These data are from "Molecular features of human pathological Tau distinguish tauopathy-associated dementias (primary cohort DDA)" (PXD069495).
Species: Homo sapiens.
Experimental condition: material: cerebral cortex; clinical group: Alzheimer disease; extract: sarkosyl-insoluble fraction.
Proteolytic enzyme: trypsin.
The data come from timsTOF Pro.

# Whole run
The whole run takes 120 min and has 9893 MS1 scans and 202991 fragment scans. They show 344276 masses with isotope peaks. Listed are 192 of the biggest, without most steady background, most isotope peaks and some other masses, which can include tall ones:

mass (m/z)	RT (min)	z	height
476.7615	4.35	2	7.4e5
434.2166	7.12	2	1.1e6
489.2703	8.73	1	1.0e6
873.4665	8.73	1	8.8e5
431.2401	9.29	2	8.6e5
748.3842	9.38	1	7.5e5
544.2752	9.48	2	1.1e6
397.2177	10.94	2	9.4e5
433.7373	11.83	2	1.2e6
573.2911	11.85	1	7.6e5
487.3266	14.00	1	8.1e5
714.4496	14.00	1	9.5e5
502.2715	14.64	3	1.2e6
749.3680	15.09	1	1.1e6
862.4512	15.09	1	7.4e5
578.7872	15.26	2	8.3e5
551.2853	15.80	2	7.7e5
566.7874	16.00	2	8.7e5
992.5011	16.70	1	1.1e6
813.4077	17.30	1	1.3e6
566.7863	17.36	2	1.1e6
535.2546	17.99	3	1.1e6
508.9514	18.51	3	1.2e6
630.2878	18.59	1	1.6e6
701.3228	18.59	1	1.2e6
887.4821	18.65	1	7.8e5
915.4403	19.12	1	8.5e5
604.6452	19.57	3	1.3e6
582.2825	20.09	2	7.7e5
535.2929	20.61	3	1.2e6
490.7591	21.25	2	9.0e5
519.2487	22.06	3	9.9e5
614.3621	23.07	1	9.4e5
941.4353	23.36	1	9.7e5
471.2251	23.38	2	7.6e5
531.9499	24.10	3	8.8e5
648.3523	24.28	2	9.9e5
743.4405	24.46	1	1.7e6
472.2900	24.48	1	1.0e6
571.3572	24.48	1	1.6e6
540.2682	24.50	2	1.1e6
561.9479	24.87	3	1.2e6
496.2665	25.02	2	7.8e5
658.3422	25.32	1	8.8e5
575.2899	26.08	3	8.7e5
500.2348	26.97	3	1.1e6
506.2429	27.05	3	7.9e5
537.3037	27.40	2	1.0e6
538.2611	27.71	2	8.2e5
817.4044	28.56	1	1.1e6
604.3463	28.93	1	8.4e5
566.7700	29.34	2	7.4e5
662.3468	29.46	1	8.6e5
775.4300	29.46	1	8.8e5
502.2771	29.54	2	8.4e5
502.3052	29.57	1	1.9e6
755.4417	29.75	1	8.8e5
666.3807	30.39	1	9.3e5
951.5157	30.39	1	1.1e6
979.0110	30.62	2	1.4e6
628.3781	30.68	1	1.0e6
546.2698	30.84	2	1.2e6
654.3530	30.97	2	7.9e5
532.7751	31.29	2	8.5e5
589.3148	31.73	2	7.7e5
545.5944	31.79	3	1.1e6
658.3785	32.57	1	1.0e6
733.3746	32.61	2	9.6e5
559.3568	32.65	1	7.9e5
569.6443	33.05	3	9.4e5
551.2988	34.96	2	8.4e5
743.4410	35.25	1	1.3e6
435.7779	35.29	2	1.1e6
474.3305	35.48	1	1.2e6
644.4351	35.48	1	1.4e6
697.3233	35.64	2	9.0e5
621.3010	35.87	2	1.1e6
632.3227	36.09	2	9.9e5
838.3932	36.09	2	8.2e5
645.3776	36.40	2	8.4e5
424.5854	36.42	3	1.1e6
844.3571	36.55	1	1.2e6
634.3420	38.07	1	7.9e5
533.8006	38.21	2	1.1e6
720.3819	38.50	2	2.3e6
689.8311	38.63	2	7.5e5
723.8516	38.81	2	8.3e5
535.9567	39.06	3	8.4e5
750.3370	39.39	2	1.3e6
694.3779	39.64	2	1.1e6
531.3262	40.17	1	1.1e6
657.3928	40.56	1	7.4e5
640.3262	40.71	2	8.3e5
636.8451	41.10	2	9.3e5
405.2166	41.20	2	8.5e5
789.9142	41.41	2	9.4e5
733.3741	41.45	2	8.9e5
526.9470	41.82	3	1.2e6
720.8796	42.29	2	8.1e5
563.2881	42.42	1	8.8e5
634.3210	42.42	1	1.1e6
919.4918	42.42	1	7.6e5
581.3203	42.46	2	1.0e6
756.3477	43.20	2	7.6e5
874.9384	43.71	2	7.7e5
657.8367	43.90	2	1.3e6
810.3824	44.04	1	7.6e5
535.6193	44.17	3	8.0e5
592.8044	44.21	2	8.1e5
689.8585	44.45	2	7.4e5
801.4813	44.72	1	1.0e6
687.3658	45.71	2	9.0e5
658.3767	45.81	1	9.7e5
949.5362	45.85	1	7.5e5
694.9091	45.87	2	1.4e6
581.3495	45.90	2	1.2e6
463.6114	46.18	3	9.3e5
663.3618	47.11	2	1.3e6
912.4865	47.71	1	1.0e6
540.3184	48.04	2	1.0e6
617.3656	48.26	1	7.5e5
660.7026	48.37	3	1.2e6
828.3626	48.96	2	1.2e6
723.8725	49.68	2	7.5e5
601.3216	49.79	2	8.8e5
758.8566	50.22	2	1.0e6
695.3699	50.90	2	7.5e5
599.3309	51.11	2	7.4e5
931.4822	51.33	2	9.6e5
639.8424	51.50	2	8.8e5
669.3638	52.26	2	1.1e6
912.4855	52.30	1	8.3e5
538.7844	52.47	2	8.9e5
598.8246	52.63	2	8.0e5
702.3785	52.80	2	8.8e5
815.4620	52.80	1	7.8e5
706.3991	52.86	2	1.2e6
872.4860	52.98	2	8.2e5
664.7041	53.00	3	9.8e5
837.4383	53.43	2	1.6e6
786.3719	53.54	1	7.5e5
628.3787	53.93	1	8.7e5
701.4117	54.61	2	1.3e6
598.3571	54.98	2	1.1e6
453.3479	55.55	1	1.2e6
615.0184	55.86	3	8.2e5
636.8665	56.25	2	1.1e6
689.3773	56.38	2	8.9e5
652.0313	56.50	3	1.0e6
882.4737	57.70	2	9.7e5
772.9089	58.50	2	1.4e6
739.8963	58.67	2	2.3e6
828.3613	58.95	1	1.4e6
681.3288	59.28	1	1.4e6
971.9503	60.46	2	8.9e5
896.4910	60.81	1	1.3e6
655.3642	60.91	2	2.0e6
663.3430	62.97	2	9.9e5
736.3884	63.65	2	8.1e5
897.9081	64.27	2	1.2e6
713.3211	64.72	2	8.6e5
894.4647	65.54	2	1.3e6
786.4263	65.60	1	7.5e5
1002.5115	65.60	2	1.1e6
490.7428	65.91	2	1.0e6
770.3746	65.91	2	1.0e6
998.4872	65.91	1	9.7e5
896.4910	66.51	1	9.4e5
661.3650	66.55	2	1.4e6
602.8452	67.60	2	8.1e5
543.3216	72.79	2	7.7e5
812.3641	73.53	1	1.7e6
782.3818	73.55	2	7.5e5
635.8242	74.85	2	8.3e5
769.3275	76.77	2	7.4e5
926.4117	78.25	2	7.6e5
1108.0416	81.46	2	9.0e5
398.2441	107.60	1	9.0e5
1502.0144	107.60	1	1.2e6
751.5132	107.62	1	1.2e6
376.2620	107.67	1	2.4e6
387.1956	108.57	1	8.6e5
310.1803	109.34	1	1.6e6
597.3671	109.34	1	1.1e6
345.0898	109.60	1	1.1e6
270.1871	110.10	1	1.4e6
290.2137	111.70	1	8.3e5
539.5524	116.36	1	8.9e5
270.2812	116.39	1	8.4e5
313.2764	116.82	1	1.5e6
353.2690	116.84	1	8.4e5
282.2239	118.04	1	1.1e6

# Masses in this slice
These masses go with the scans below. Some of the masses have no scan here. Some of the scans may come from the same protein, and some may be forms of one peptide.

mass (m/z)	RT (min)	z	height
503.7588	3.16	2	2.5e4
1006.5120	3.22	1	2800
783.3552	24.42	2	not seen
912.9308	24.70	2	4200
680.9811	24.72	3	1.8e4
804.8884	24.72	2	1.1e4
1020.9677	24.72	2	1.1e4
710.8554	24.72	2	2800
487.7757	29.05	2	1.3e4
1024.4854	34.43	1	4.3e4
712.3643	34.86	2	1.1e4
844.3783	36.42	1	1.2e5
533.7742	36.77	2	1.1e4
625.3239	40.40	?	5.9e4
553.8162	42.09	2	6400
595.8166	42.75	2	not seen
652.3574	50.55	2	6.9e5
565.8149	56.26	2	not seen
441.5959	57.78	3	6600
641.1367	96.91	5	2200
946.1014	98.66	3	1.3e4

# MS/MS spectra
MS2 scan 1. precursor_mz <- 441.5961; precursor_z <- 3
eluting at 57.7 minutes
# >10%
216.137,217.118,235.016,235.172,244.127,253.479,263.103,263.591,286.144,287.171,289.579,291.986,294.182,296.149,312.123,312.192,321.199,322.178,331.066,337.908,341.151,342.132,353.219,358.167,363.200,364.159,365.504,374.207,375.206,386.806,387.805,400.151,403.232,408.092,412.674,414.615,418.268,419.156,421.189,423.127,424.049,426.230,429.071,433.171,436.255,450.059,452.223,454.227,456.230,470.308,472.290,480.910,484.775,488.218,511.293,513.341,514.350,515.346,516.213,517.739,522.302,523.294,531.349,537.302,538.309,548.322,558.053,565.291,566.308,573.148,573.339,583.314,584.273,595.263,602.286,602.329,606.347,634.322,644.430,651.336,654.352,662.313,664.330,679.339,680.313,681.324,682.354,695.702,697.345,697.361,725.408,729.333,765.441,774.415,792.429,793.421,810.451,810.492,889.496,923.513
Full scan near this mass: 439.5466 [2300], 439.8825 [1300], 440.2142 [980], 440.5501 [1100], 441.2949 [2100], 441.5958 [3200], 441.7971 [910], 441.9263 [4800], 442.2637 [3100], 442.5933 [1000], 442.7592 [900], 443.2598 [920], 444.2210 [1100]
Ranked matches:
1) D(-18.01)LKPENLLLASK: toss-up
2) DLKPE(-18.01)NLLLASK: long shot
Source protein: Calcium/calmodulin-dependent protein kinase type II subunit alpha (CAMK2A, Q9UQM7) (or a close relative)
Peak annotations (best match): 216.137 y2-H2O | 217.118 y2-NH3 | 287.171 y3-H2O | 322.178 b3-NH3 | 418.268 y4 | 436.255 b4 | 454.227 internal PENL | 513.341 y5-H2O | 531.349 y5 | 537.302 a5 | 548.322 y10-NH3^2+ | 565.291 b5 | 644.430 y6 | 662.313 b6-NH3 | 679.339 b6 | 774.415 b7-H2O | 792.429 b7

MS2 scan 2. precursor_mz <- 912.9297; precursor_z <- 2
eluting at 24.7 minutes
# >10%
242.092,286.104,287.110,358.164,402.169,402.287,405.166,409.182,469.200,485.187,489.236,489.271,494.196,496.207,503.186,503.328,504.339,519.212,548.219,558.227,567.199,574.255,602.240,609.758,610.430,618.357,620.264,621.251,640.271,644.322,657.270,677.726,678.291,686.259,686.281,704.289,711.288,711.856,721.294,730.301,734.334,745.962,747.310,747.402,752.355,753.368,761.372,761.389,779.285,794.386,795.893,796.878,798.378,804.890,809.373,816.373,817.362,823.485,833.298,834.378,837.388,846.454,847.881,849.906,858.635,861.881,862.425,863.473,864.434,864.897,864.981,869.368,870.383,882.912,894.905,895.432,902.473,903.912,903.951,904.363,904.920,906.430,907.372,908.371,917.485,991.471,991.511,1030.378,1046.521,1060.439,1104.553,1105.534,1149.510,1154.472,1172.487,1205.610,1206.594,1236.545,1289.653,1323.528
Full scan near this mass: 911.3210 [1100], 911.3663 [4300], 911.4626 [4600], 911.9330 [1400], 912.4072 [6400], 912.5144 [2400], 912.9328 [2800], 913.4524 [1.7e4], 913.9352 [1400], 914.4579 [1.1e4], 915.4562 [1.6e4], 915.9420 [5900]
Ranked matches:
1) SESTNTTIEDEDTKVR: near certain
Source protein: Calcium/calmodulin-dependent protein kinase type II subunit alpha (CAMK2A, Q9UQM7)
Peak annotations: 286.104 b3-H2O | 358.164 internal IED | 402.287 y3 | 405.166 b4 | 503.328 y4 | 519.212 b5 | 602.240 b6-H2O | 618.357 y5 | 620.264 b6 | 721.294 b7 | 747.402 y6 | 752.355 y13-H2O^2+ | 761.372 y13^2+ | 795.893 y14-H2O^2+ | 804.890 y14^2+ | 816.373 b8-H2O | 817.362 b8-NH3 | 834.378 b8 | 862.425 y7 | 903.912 precursor-H2O^2+ | 991.471 y8 | 1060.439 b10-H2O | 1104.553 y9 | 1205.610 y10

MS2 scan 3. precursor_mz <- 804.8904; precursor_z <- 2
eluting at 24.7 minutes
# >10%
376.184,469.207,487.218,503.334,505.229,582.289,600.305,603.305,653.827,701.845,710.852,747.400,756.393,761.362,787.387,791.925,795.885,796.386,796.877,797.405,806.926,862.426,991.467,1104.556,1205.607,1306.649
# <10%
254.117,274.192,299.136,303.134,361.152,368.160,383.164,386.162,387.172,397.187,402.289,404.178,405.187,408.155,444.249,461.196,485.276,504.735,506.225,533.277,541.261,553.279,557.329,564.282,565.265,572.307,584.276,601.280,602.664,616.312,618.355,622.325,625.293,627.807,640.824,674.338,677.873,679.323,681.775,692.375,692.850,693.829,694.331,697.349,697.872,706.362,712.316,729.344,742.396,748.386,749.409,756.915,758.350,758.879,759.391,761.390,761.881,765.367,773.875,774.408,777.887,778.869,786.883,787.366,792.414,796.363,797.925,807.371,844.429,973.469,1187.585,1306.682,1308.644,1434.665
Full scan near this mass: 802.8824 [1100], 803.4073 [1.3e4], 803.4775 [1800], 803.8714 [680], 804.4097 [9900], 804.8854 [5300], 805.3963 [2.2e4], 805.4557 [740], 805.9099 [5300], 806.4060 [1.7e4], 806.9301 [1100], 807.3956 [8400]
Compared with scan 2, the neutral mass is about 216.08 Da lighter. The two peak together, so the shorter may have broken off the longer in the ion source. The peaks in common include that scan's y4, y5, y6, y7, y8, y9, y10 and y13^2+. Shifted by that mass: that scan's b5 to 303.134 (b3 here), b6 to 404.178 (b4 here).
Ranked matches:
1) STNTTIEDEDTKVR: near certain
Source protein: Calcium/calmodulin-dependent protein kinase type II subunit alpha (CAMK2A, Q9UQM7)
Peak annotations: 274.192 y2 | 303.134 b3 | 376.184 a4 | 386.162 b4-H2O | 402.289 y3 | 404.178 b4 | 444.249 internal DTKV | 487.218 b5-H2O | 503.334 y4 | 505.229 b5 | 600.305 b6-H2O | 601.280 b6-NH3 | 603.305 y10^2+ | 618.355 y5 | 653.827 y11^2+ | 701.845 y12-H2O^2+ | 710.852 y12^2+ | 729.344 b7-H2O | 747.400 y6 | 761.362 y13^2+ | 795.885 precursor-H2O^2+ | 796.386 precursor-NH3^2+ | 844.429 y7-H2O | 862.426 y7 | 973.469 y8-H2O | 991.467 y8 | 1104.556 y9 | 1187.585 y10-H2O | 1205.607 y10 | 1306.649 y11 | 1434.665 b13

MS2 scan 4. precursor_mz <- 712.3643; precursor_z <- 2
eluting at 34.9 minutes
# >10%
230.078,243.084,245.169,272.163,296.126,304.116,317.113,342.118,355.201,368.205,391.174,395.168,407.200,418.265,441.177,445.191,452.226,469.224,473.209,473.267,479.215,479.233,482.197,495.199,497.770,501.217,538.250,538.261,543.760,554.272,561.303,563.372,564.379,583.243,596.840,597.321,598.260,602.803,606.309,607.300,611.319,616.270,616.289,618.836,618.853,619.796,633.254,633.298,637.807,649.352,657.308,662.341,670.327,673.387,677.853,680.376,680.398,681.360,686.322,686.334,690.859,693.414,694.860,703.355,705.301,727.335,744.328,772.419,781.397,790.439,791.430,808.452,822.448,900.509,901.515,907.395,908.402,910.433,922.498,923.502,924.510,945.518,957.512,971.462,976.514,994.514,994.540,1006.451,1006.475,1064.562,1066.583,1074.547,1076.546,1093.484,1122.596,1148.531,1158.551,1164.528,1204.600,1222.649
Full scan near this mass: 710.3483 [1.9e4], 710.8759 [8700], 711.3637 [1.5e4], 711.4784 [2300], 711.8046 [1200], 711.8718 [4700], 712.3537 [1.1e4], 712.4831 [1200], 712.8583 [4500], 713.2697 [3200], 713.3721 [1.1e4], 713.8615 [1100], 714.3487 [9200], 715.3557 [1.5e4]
Ranked matches:
1) TTFEHQYVSAIK: near certain
Source protein: Guanine nucleotide-binding protein subunit alpha-11 (GNA11, P29992)
Peak annotations: 395.168 internal EHQ | 418.265 y4 | 445.191 b7-H2O^2+ | 473.267 y8^2+ | 479.215 b4 | 538.250 b9-H2O^2+ | 598.260 b5-H2O | 602.803 y10-NH3^2+ | 611.319 y10^2+ | 616.270 b5 | 680.398 y6 | 703.355 precursor-H2O^2+ | 744.328 b6 | 790.439 y7-H2O | 791.430 y7-NH3 | 808.452 y7 | 907.395 b7 | 945.518 y8 | 1006.451 b8 | 1074.547 y9 | 1093.484 b9 | 1164.528 b10 | 1204.600 y10-NH3

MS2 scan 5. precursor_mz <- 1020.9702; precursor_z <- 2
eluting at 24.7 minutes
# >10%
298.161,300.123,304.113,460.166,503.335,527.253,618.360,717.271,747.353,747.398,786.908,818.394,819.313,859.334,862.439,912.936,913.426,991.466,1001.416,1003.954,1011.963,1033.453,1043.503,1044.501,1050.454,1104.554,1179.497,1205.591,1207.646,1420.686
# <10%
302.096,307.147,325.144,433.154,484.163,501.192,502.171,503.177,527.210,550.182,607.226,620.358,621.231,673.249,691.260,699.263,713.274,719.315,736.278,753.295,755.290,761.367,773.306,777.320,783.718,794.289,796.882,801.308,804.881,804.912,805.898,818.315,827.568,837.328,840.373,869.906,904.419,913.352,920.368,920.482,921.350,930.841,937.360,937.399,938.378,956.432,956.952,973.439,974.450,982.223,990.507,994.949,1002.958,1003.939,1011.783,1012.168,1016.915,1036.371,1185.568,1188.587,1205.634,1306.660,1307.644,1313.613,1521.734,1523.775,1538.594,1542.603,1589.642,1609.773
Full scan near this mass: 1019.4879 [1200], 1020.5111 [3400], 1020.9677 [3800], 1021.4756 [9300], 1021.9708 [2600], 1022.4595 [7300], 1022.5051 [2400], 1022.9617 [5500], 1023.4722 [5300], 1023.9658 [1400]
Relative to scan 2, this peptide measures about 216.08 Da heavier. The two peak together, so the shorter may have broken off the longer in the ion source. The peaks in common include scan 2's y5, y6, y7, y8, y9, y10, y13^2+ and y14^2+. Shifted by that mass: that scan's b7 to 937.360 (b9 here), b8 to 1050.454 (b10 here).
Ranked matches:
1) ESSESTNTTIEDEDTKVR: near certain
Source protein: Calcium/calmodulin-dependent protein kinase type II subunit alpha (CAMK2A, Q9UQM7)
Peak annotations: 304.113 b3 | 433.154 b4 | 502.171 b5-H2O | 503.335 y4 | 618.360 y5 | 621.231 b6 | 717.271 b7-H2O | 747.398 y6 | 761.367 y13^2+ | 804.881 y14^2+ | 818.315 b8-H2O | 819.313 b8-NH3 | 862.439 y7 | 904.419 y16-NH3^2+ | 912.936 y16^2+ | 937.360 b9 | 956.432 y17^2+ | 974.450 y8-NH3 | 991.466 y8 | 1011.963 precursor-H2O^2+ | 1050.454 b10 | 1104.554 y9 | 1179.497 b11 | 1188.587 y10-NH3 | 1205.591 y10 | 1306.660 y11 | 1420.686 y12 | 1521.734 y13 | 1538.594 b14

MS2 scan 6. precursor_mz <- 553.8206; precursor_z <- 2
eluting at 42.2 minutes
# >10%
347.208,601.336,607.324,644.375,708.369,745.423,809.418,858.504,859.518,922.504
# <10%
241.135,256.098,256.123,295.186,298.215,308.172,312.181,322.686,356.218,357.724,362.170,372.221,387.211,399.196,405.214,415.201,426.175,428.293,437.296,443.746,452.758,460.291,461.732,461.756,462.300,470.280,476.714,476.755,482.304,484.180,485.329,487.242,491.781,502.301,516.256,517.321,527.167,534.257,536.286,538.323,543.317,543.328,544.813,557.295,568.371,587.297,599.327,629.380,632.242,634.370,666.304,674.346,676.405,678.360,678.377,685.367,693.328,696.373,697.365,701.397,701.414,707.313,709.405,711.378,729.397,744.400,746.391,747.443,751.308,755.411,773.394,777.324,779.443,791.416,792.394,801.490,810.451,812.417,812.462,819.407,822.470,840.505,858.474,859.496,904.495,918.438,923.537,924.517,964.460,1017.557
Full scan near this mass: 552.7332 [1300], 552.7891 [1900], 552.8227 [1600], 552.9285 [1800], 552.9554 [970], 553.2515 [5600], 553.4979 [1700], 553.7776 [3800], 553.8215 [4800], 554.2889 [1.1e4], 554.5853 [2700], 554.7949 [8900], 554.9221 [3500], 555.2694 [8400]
Ranked matches:
1) AILTTM(+15.99)LATR: near certain
Source protein: Calcium/calmodulin-dependent protein kinase type II subunit alpha (CAMK2A, Q9UQM7) (or a close relative)
Peak annotations: 298.215 b3 | 347.208 y3 | 405.214 y7^2+ | 460.291 y4 | 461.756 y8^2+ | 482.304 b5-H2O | 543.328 y5-CH4SO | 544.813 precursor-H2O^2+ | 607.324 y5 | 644.375 y6-CH4SO | 708.369 y6 | 745.423 y7-CH4SO | 791.416 y7-H2O | 792.394 y7-NH3 | 809.418 y7 | 858.504 y8-CH4SO | 904.495 y8-H2O | 922.504 y8

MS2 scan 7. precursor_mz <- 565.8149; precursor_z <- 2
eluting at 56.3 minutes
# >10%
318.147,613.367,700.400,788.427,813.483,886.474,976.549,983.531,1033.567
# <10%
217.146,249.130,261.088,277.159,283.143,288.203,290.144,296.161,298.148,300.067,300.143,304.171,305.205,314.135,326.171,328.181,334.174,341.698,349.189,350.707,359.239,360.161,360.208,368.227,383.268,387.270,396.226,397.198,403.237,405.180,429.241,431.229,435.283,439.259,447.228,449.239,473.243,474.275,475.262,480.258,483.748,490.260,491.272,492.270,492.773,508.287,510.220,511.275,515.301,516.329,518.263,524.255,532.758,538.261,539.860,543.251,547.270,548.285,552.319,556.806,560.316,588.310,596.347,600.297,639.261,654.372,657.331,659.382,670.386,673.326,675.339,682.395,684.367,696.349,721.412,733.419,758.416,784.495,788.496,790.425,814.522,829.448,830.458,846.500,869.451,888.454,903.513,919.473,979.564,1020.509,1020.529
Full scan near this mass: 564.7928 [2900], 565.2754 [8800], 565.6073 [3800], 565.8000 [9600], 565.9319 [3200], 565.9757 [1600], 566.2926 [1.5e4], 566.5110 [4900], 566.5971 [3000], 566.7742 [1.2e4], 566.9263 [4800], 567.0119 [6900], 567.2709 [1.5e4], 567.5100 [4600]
Ranked matches:
1) PGYLSPEVLR: near certain
Source protein: Calcium/calmodulin-dependent protein kinase type II subunit alpha (CAMK2A, Q9UQM7) (or a close relative)
Peak annotations: 288.203 y2 | 314.135 internal SPE | 318.147 b3 | 326.171 internal PEV | 334.174 internal GYL | 341.698 y6-H2O^2+ | 350.707 y6^2+ | 387.270 y3 | 403.237 a4 | 431.229 b4 | 439.259 internal PEVL | 508.287 y9-H2O^2+ | 518.263 b5 | 556.806 precursor-H2O^2+ | 596.347 y5-NH3 | 613.367 y5 | 682.395 y6-H2O | 700.400 y6 | 813.483 y7 | 976.549 y8 | 1033.567 y9

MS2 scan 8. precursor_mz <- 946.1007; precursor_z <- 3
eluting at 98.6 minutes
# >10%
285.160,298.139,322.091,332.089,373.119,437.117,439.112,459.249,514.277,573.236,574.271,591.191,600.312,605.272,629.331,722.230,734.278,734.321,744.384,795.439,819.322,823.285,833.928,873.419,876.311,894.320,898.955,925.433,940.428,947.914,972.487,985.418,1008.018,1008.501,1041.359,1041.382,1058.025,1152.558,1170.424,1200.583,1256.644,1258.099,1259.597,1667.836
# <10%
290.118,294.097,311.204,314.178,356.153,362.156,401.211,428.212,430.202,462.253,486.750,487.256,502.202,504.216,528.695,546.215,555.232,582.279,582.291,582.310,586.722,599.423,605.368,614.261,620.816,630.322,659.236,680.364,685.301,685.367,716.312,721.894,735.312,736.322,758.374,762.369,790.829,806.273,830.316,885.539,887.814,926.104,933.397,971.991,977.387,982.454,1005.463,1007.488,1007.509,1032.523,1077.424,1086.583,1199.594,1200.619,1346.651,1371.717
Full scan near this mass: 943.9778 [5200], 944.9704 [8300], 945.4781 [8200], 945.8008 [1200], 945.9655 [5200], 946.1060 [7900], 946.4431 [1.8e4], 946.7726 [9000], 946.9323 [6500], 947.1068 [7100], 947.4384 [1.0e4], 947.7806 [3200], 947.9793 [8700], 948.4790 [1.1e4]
Ranked matches:
1) M(+15.99)C(+71.04)DPGMTAFEPEALGNLVEGLDFHR: near certain
Source protein: Calcium/calmodulin-dependent protein kinase type II subunit alpha (CAMK2A, Q9UQM7)
Peak annotations: 290.118 internal GMT | 294.097 a2 | 298.139 internal PEA | 322.091 b2 | 373.119 b3-CH4SO | 428.212 y7-H2O^2+ | 437.117 b3 | 459.249 y3 | 486.750 y8^2+ | 487.256 y8^2+ isotope | 574.271 y4 | 582.291 internal PEALGN | 591.191 b5 | 600.312 y10^2+ | 605.272 internal PGMTAF | 685.367 y12^2+ | 722.230 b6 | 744.384 y6 | 823.285 b7 | 830.316 b8-CH4SO | 833.928 y15^2+ | 873.419 y7 | 876.311 b8-H2O | 894.320 b8 | 940.428 precursor-NH3^3+ | 971.991 y17^2+ | 972.487 y8 | 977.387 b9-CH4SO | 1007.509 y18^2+ | 1008.018 y18^2+ isotope | 1041.382 b9 | 1058.025 y19^2+ | 1170.424 b10 | 1199.594 y10 | 1200.583 y22^2+ | 1256.644 y11 | 1258.099 y23^2+

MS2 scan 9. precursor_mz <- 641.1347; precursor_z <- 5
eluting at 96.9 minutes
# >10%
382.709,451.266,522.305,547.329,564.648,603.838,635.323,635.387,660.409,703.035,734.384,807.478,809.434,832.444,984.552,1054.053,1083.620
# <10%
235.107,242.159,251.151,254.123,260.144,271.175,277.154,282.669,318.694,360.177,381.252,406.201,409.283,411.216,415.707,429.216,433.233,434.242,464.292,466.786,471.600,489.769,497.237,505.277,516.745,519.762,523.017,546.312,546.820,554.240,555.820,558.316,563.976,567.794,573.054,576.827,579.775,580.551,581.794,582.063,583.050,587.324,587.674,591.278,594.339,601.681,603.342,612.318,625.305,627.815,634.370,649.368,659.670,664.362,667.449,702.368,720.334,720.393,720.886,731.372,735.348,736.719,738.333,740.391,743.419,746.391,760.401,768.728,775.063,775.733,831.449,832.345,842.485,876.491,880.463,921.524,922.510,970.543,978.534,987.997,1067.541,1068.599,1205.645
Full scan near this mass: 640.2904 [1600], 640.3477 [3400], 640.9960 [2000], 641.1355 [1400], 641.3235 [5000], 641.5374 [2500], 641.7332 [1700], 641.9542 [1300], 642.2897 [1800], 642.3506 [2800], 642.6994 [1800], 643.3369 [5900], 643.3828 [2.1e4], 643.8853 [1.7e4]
Ranked matches:
1) NSKPVHTTILNPHIHLMGDESAC(+71.04)IAYIR: near certain
Source protein: Calcium/calmodulin-dependent protein kinase type II subunit alpha (CAMK2A, Q9UQM7)
Peak annotations: 271.175 y2-NH3 | 382.709 b7^2+ | 433.233 b8^2+ | 434.242 y3-NH3 | 451.266 y3 | 489.769 b9^2+ | 505.277 y4-NH3 | 522.305 y4 | 546.312 b10^2+ | 563.976 b15^3+ | 594.339 b11-H2O^2+ | 601.681 b16^3+ | 603.342 b11^2+ | 635.387 y5 | 649.368 internal PVHTTI | 664.362 b18^3+ | 720.393 b13^2+ | 746.391 b7-H2O | 809.434 y6 | 880.463 y7 | 978.534 b9 | 1205.645 b11

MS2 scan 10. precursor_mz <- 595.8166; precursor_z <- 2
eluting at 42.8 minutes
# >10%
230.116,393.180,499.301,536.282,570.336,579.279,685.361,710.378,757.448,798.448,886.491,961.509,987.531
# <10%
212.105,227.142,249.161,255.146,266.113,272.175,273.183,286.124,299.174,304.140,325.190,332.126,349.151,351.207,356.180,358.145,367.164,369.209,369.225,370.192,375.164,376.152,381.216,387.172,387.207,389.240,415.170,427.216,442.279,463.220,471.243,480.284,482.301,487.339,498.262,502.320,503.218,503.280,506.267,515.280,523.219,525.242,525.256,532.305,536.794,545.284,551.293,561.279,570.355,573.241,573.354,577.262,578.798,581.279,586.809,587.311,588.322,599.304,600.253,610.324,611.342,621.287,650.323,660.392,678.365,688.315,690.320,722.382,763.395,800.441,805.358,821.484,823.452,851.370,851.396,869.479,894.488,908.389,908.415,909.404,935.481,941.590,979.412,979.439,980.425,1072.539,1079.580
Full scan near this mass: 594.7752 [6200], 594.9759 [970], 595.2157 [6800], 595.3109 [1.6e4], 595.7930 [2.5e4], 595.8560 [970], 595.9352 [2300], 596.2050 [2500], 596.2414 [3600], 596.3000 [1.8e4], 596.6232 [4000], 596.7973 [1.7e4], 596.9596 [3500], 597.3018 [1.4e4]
Ranked matches:
1) TQYLDAGGIPR: near certain
Source protein: Calcium/calmodulin-dependent protein kinase type II subunit alpha (CAMK2A, Q9UQM7)
Peak annotations: 212.105 b2-H2O | 230.116 b2 | 255.146 y2-NH3 | 272.175 y2 | 299.174 internal AGGI | 325.190 internal GGIP | 375.164 b3-H2O | 376.152 b3-NH3 | 393.180 b3 | 442.279 y4 | 463.220 internal YLDA | 499.301 y5 | 506.267 b4 | 536.282 y10-H2O^2+ | 545.284 y10^2+ | 570.336 y6 | 586.809 precursor-H2O^2+ | 621.287 b5 | 685.361 y7 | 798.448 y8 | 961.509 y9 | 1072.539 y10-NH3

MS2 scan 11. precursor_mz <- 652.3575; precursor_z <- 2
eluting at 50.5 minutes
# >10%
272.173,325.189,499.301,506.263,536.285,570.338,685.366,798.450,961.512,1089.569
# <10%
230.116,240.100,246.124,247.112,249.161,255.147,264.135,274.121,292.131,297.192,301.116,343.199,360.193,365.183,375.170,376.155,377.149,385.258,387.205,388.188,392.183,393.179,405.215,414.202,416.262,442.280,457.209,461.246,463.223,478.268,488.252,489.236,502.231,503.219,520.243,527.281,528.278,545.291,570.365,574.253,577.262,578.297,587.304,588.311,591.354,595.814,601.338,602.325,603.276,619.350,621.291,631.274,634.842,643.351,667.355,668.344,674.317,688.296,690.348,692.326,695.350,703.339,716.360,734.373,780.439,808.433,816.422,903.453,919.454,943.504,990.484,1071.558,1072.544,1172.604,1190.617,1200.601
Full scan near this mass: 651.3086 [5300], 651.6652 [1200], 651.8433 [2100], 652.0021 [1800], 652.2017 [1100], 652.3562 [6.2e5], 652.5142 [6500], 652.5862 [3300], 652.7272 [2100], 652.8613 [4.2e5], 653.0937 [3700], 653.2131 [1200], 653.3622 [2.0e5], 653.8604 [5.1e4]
Relative to scan 10, this peptide measures about 113.08 Da heavier. The peaks in common include scan 10's y2, y4, y5, y6, y7, y8, y9 and y10^2+. Moved by the same mass: scan 10's b2 to 343.199 (b3 here), b3 to 506.263 (b4 here), b4 to 619.350 (b5 here), b5 to 734.373 (b6 here).
Ranked matches:
1) ITQYLDAGGIPR: near certain
Source protein: Calcium/calmodulin-dependent protein kinase type II subunit alpha (CAMK2A, Q9UQM7)
Peak annotations: 230.116 internal TQ | 255.147 y2-NH3 | 264.135 internal QY-CO | 272.173 y2 | 292.131 internal QY | 301.116 internal DAGG | 325.189 b3-H2O | 343.199 b3 | 375.170 internal TQY-H2O | 385.258 y3 | 392.183 internal YLD | 393.179 internal TQY | 405.215 internal QYL | 442.280 y4 | 463.223 internal YLDA | 478.268 a4 | 488.252 b4-H2O | 489.236 b4-NH3 | 499.301 y5 | 506.263 b4 | 520.243 internal QYLD | 536.285 y10-H2O^2+ | 545.291 y10^2+ | 570.338 y6 | 587.304 y11-NH3^2+ | 591.354 a5 | 595.814 y11^2+ | 601.338 b5-H2O | 602.325 b5-NH3 | 619.350 b5 | 643.351 precursor-H2O^2+ | 667.355 y7-H2O | 668.344 y7-NH3 | 685.366 y7 | 716.360 b6-H2O | 734.373 b6 | 780.439 y8-H2O | 798.450 y8 | 919.454 b9 | 943.504 y9-H2O | 961.512 y9 | 1071.558 y10-H2O | 1072.544 y10-NH3 | 1089.569 y10 | 1172.604 y11-H2O | 1190.617 y11

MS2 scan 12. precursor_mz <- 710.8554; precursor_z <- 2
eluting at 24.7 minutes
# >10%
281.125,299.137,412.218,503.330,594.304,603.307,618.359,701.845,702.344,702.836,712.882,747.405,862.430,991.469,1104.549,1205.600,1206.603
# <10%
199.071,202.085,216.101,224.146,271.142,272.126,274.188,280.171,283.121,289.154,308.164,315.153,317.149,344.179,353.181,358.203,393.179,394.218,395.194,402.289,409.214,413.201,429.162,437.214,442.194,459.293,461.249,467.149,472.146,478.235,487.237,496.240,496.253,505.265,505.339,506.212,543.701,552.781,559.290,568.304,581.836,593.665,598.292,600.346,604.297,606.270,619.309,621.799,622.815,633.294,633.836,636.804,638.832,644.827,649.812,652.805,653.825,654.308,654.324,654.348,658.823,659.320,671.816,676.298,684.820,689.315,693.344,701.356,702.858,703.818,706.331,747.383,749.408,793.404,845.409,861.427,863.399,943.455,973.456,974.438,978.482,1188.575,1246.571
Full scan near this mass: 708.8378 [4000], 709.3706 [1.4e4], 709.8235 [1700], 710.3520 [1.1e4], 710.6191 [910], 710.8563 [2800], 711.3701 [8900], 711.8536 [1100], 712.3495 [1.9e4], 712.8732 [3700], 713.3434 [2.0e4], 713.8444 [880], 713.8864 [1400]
Against scan 3, this peptide measures about 188.07 Da lighter. Recurring here: scan 3's y5, y6, y7, y8, y9, y10, y10^2+ and y11^2+. Moved by the same mass: scan 3's b4 to 216.101 (b2 here), b13 to 1246.571 (b11 here).
Ranked matches:
1) NTTIEDEDTKVR: near certain
Source protein: Calcium/calmodulin-dependent protein kinase type II subunit alpha (CAMK2A, Q9UQM7)
Peak annotations: 199.071 b2-NH3 | 216.101 b2 | 274.188 y2 | 289.154 a3 | 299.137 b3-H2O | 317.149 b3 | 402.289 y3 | 412.218 b4-H2O | 413.201 b4-NH3 | 487.237 y8-H2O^2+ | 496.240 y8^2+ | 503.330 y4 | 552.781 y9^2+ | 594.304 y10-H2O^2+ | 600.346 y5-H2O | 603.307 y10^2+ | 618.359 y5 | 644.827 y11-H2O^2+ | 653.825 y11^2+ | 654.324 y11^2+ isotope | 701.845 precursor-H2O^2+ | 702.344 precursor-NH3^2+ | 747.405 y6 | 845.409 y7-NH3 | 862.430 y7 | 973.456 y8-H2O | 974.438 y8-NH3 | 991.469 y8 | 1104.549 y9 | 1188.575 y10-NH3 | 1205.600 y10 | 1206.603 y10 isotope | 1246.571 b11

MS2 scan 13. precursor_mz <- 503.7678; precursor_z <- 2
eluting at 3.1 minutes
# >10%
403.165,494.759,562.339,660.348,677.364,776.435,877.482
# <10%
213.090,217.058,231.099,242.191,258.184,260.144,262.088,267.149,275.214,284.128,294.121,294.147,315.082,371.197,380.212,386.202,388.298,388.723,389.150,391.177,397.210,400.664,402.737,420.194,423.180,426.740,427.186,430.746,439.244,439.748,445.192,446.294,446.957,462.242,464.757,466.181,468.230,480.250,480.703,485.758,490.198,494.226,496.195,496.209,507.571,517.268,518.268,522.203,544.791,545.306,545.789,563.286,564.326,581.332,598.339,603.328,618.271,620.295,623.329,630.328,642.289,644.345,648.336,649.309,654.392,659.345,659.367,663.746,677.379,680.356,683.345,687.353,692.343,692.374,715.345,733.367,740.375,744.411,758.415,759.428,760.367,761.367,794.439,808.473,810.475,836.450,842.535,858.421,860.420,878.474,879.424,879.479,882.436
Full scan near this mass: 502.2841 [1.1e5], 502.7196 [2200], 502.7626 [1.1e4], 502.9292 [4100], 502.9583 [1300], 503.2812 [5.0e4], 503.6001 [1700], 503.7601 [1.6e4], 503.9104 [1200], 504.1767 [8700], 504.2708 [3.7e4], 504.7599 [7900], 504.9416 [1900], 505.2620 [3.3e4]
Ranked matches:
1) ETVDC(+71.04)LKK: near certain
Source protein: Calcium/calmodulin-dependent protein kinase type II subunit alpha (CAMK2A, Q9UQM7) (or a close relative)
Peak annotations: 213.090 b2-H2O | 231.099 b2 | 258.184 y2-NH3 | 380.212 y6-NH3^2+ | 388.298 y3 | 388.723 y6^2+ | 389.150 internal VDC(+71.04) | 403.165 internal DC(+71.04)L | 427.186 b4-H2O | 439.244 y7^2+ | 439.748 y7^2+ isotope | 445.192 b4 | 490.198 internal TVDC(+71.04) | 494.759 precursor-H2O^2+ | 545.306 y4-NH3 | 562.339 y4 | 659.345 y5-H2O | 660.348 y5-NH3 | 677.364 y5 | 758.415 y6-H2O | 776.435 y6 | 860.420 b7 | 877.482 y7

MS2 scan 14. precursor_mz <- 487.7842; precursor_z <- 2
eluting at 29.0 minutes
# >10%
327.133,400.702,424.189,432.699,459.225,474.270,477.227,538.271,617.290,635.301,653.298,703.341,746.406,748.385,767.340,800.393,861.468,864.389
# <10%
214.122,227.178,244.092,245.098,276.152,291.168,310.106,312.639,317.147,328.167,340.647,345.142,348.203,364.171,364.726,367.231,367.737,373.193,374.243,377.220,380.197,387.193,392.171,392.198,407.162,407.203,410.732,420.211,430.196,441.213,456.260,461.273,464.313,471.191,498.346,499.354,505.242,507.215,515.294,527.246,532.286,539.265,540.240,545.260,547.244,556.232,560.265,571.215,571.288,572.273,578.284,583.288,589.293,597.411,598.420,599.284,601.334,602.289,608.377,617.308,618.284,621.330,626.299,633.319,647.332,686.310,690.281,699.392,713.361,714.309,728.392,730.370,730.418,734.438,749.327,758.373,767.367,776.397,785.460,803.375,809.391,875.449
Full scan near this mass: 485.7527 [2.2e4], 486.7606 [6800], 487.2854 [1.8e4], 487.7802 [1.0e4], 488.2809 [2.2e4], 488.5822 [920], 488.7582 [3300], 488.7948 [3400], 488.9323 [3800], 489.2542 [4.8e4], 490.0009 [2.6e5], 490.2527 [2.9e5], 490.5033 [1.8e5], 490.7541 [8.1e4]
Ranked matches:
1) LLLGTGESGK: near certain
Source protein: Guanine nucleotide-binding protein subunit alpha-11 (GNA11, P29992) (or a close relative)
Peak annotations: 227.178 b2 | 291.168 y3 | 345.142 internal GTGE | 420.211 y4 | 459.225 y5-H2O | 477.227 y5 | 560.265 y6-H2O | 578.284 y6 | 617.290 y7-H2O | 618.284 y7-NH3 | 635.301 y7 | 730.370 y8-H2O | 748.385 y8 | 861.468 y9

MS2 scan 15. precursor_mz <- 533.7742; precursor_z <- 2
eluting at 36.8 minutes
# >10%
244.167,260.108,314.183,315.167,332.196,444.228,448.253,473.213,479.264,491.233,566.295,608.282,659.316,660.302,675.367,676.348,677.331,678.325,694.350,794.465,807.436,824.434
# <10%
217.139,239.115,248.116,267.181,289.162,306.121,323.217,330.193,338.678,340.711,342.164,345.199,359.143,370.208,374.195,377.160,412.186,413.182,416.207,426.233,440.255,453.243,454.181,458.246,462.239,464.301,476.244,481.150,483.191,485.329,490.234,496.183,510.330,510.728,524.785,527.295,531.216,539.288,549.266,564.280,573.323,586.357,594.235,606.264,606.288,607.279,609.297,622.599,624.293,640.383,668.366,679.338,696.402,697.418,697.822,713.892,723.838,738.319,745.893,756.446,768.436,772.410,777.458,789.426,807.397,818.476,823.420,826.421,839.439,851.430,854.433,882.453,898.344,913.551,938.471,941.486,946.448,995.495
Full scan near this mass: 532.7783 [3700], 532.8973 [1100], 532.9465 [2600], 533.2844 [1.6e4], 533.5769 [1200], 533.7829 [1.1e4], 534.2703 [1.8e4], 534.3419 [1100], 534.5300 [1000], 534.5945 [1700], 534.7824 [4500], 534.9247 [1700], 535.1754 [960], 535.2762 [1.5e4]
Ranked matches:
1) AGMLQSFQGK: near certain
Source protein: NADH-ubiquinone oxidoreductase 75 kDa subunit, mitochondrial (NDUFS1, P28331)
Peak annotations: 260.108 b3 | 314.183 y3-H2O | 315.167 y3-NH3 | 332.196 y3 | 338.678 y6-H2O^2+ | 462.239 y4-NH3 | 479.264 y4 | 549.266 y5-NH3 | 566.295 y5 | 676.348 y6-H2O | 677.331 y6-NH3 | 694.350 y6 | 789.426 y7-H2O | 807.436 y7 | 938.471 y8 | 995.495 y9

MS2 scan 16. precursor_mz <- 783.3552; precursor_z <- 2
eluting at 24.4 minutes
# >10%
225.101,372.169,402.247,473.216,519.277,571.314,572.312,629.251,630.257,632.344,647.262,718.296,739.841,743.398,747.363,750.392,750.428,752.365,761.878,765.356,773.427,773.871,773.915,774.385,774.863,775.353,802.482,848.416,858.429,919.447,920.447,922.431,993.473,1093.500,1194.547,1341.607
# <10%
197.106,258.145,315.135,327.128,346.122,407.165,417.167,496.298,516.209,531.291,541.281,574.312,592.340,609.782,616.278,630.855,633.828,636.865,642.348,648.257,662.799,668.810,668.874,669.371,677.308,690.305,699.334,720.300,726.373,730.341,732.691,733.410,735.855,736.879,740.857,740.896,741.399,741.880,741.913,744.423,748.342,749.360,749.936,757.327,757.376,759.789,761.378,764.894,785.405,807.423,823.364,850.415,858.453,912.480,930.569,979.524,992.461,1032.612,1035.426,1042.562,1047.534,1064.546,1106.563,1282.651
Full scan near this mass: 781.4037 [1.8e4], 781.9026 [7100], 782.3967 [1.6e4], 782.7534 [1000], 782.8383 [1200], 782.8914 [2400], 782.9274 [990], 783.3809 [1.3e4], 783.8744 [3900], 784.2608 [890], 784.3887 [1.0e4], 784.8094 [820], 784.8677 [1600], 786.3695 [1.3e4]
Ranked matches:
1) SHFTC(+71.04)ATDTENIR: near certain
Source protein: Guanine nucleotide-binding protein subunit alpha-11 (GNA11, P29992) (or a close relative)
Peak annotations: 197.106 a2 | 225.101 b2 | 372.169 b3 | 402.247 y3 | 473.216 b4 | 531.291 y4 | 629.251 b5-H2O | 632.344 y5 | 647.262 b5 | 662.799 y11-NH3^2+ | 690.305 a6 | 718.296 b6 | 730.341 y6-NH3 | 739.841 y12^2+ | 747.363 y6 | 848.416 y7 | 919.447 y8 | 920.447 y8 isotope | 1035.426 b9 | 1093.500 y9 | 1194.547 y10 | 1341.607 y11

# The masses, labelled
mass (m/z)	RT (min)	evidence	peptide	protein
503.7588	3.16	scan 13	ETVDC(+71.04)LKK	CAMK2A (or a close relative)
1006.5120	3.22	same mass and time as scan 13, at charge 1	ETVDC(+71.04)LKK	CAMK2A (or a close relative)
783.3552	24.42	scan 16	SHFTC(+71.04)ATDTENIR	GNA11 (or a close relative)
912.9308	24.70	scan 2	SESTNTTIEDEDTKVR	CAMK2A
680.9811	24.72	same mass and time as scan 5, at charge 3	ESSESTNTTIEDEDTKVR	CAMK2A
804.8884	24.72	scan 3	STNTTIEDEDTKVR	CAMK2A
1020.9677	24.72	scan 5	ESSESTNTTIEDEDTKVR	CAMK2A
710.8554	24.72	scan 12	NTTIEDEDTKVR	CAMK2A
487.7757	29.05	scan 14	LLLGTGESGK	GNA11 (or a close relative)
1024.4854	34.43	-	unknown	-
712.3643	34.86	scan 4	TTFEHQYVSAIK	GNA11
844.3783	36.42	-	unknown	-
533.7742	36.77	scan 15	AGMLQSFQGK	NDUFS1
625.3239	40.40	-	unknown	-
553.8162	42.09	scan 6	AILTTM(+15.99)LATR	CAMK2A (or a close relative)
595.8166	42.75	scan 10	TQYLDAGGIPR	CAMK2A
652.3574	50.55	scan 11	ITQYLDAGGIPR	CAMK2A
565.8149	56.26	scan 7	PGYLSPEVLR	CAMK2A (or a close relative)
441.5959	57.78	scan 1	D(-18.01)LKPENLLLASK (site uncertain)	CAMK2A (or a close relative)
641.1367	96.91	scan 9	NSKPVHTTILNPHIHLMGDESAC(+71.04)IAYIR	CAMK2A
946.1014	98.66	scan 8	M(+15.99)C(+71.04)DPGMTAFEPEALGNLVEGLDFHR	CAMK2A

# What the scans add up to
- Scans 1, 2, 3, 5, 6, 7, 8, 9, 10, 11, 12 and 13: 12 peptides of Calcium/calmodulin-dependent protein kinase type II subunit alpha (CAMK2A, Q9UQM7). These scans cover residues 135-146, 177-186, 285-292, 302-311, 329-346, 372-396 and 406-445 of its 478 residues. 4 of the peptides could also come from a close relative.
- Scans 4, 14 and 16: 3 peptides of Guanine nucleotide-binding protein subunit alpha-11 (GNA11, P29992). These scans cover residues 43-52, 122-133 and 326-338 of its 359 residues. 2 of the peptides could also come from a close relative.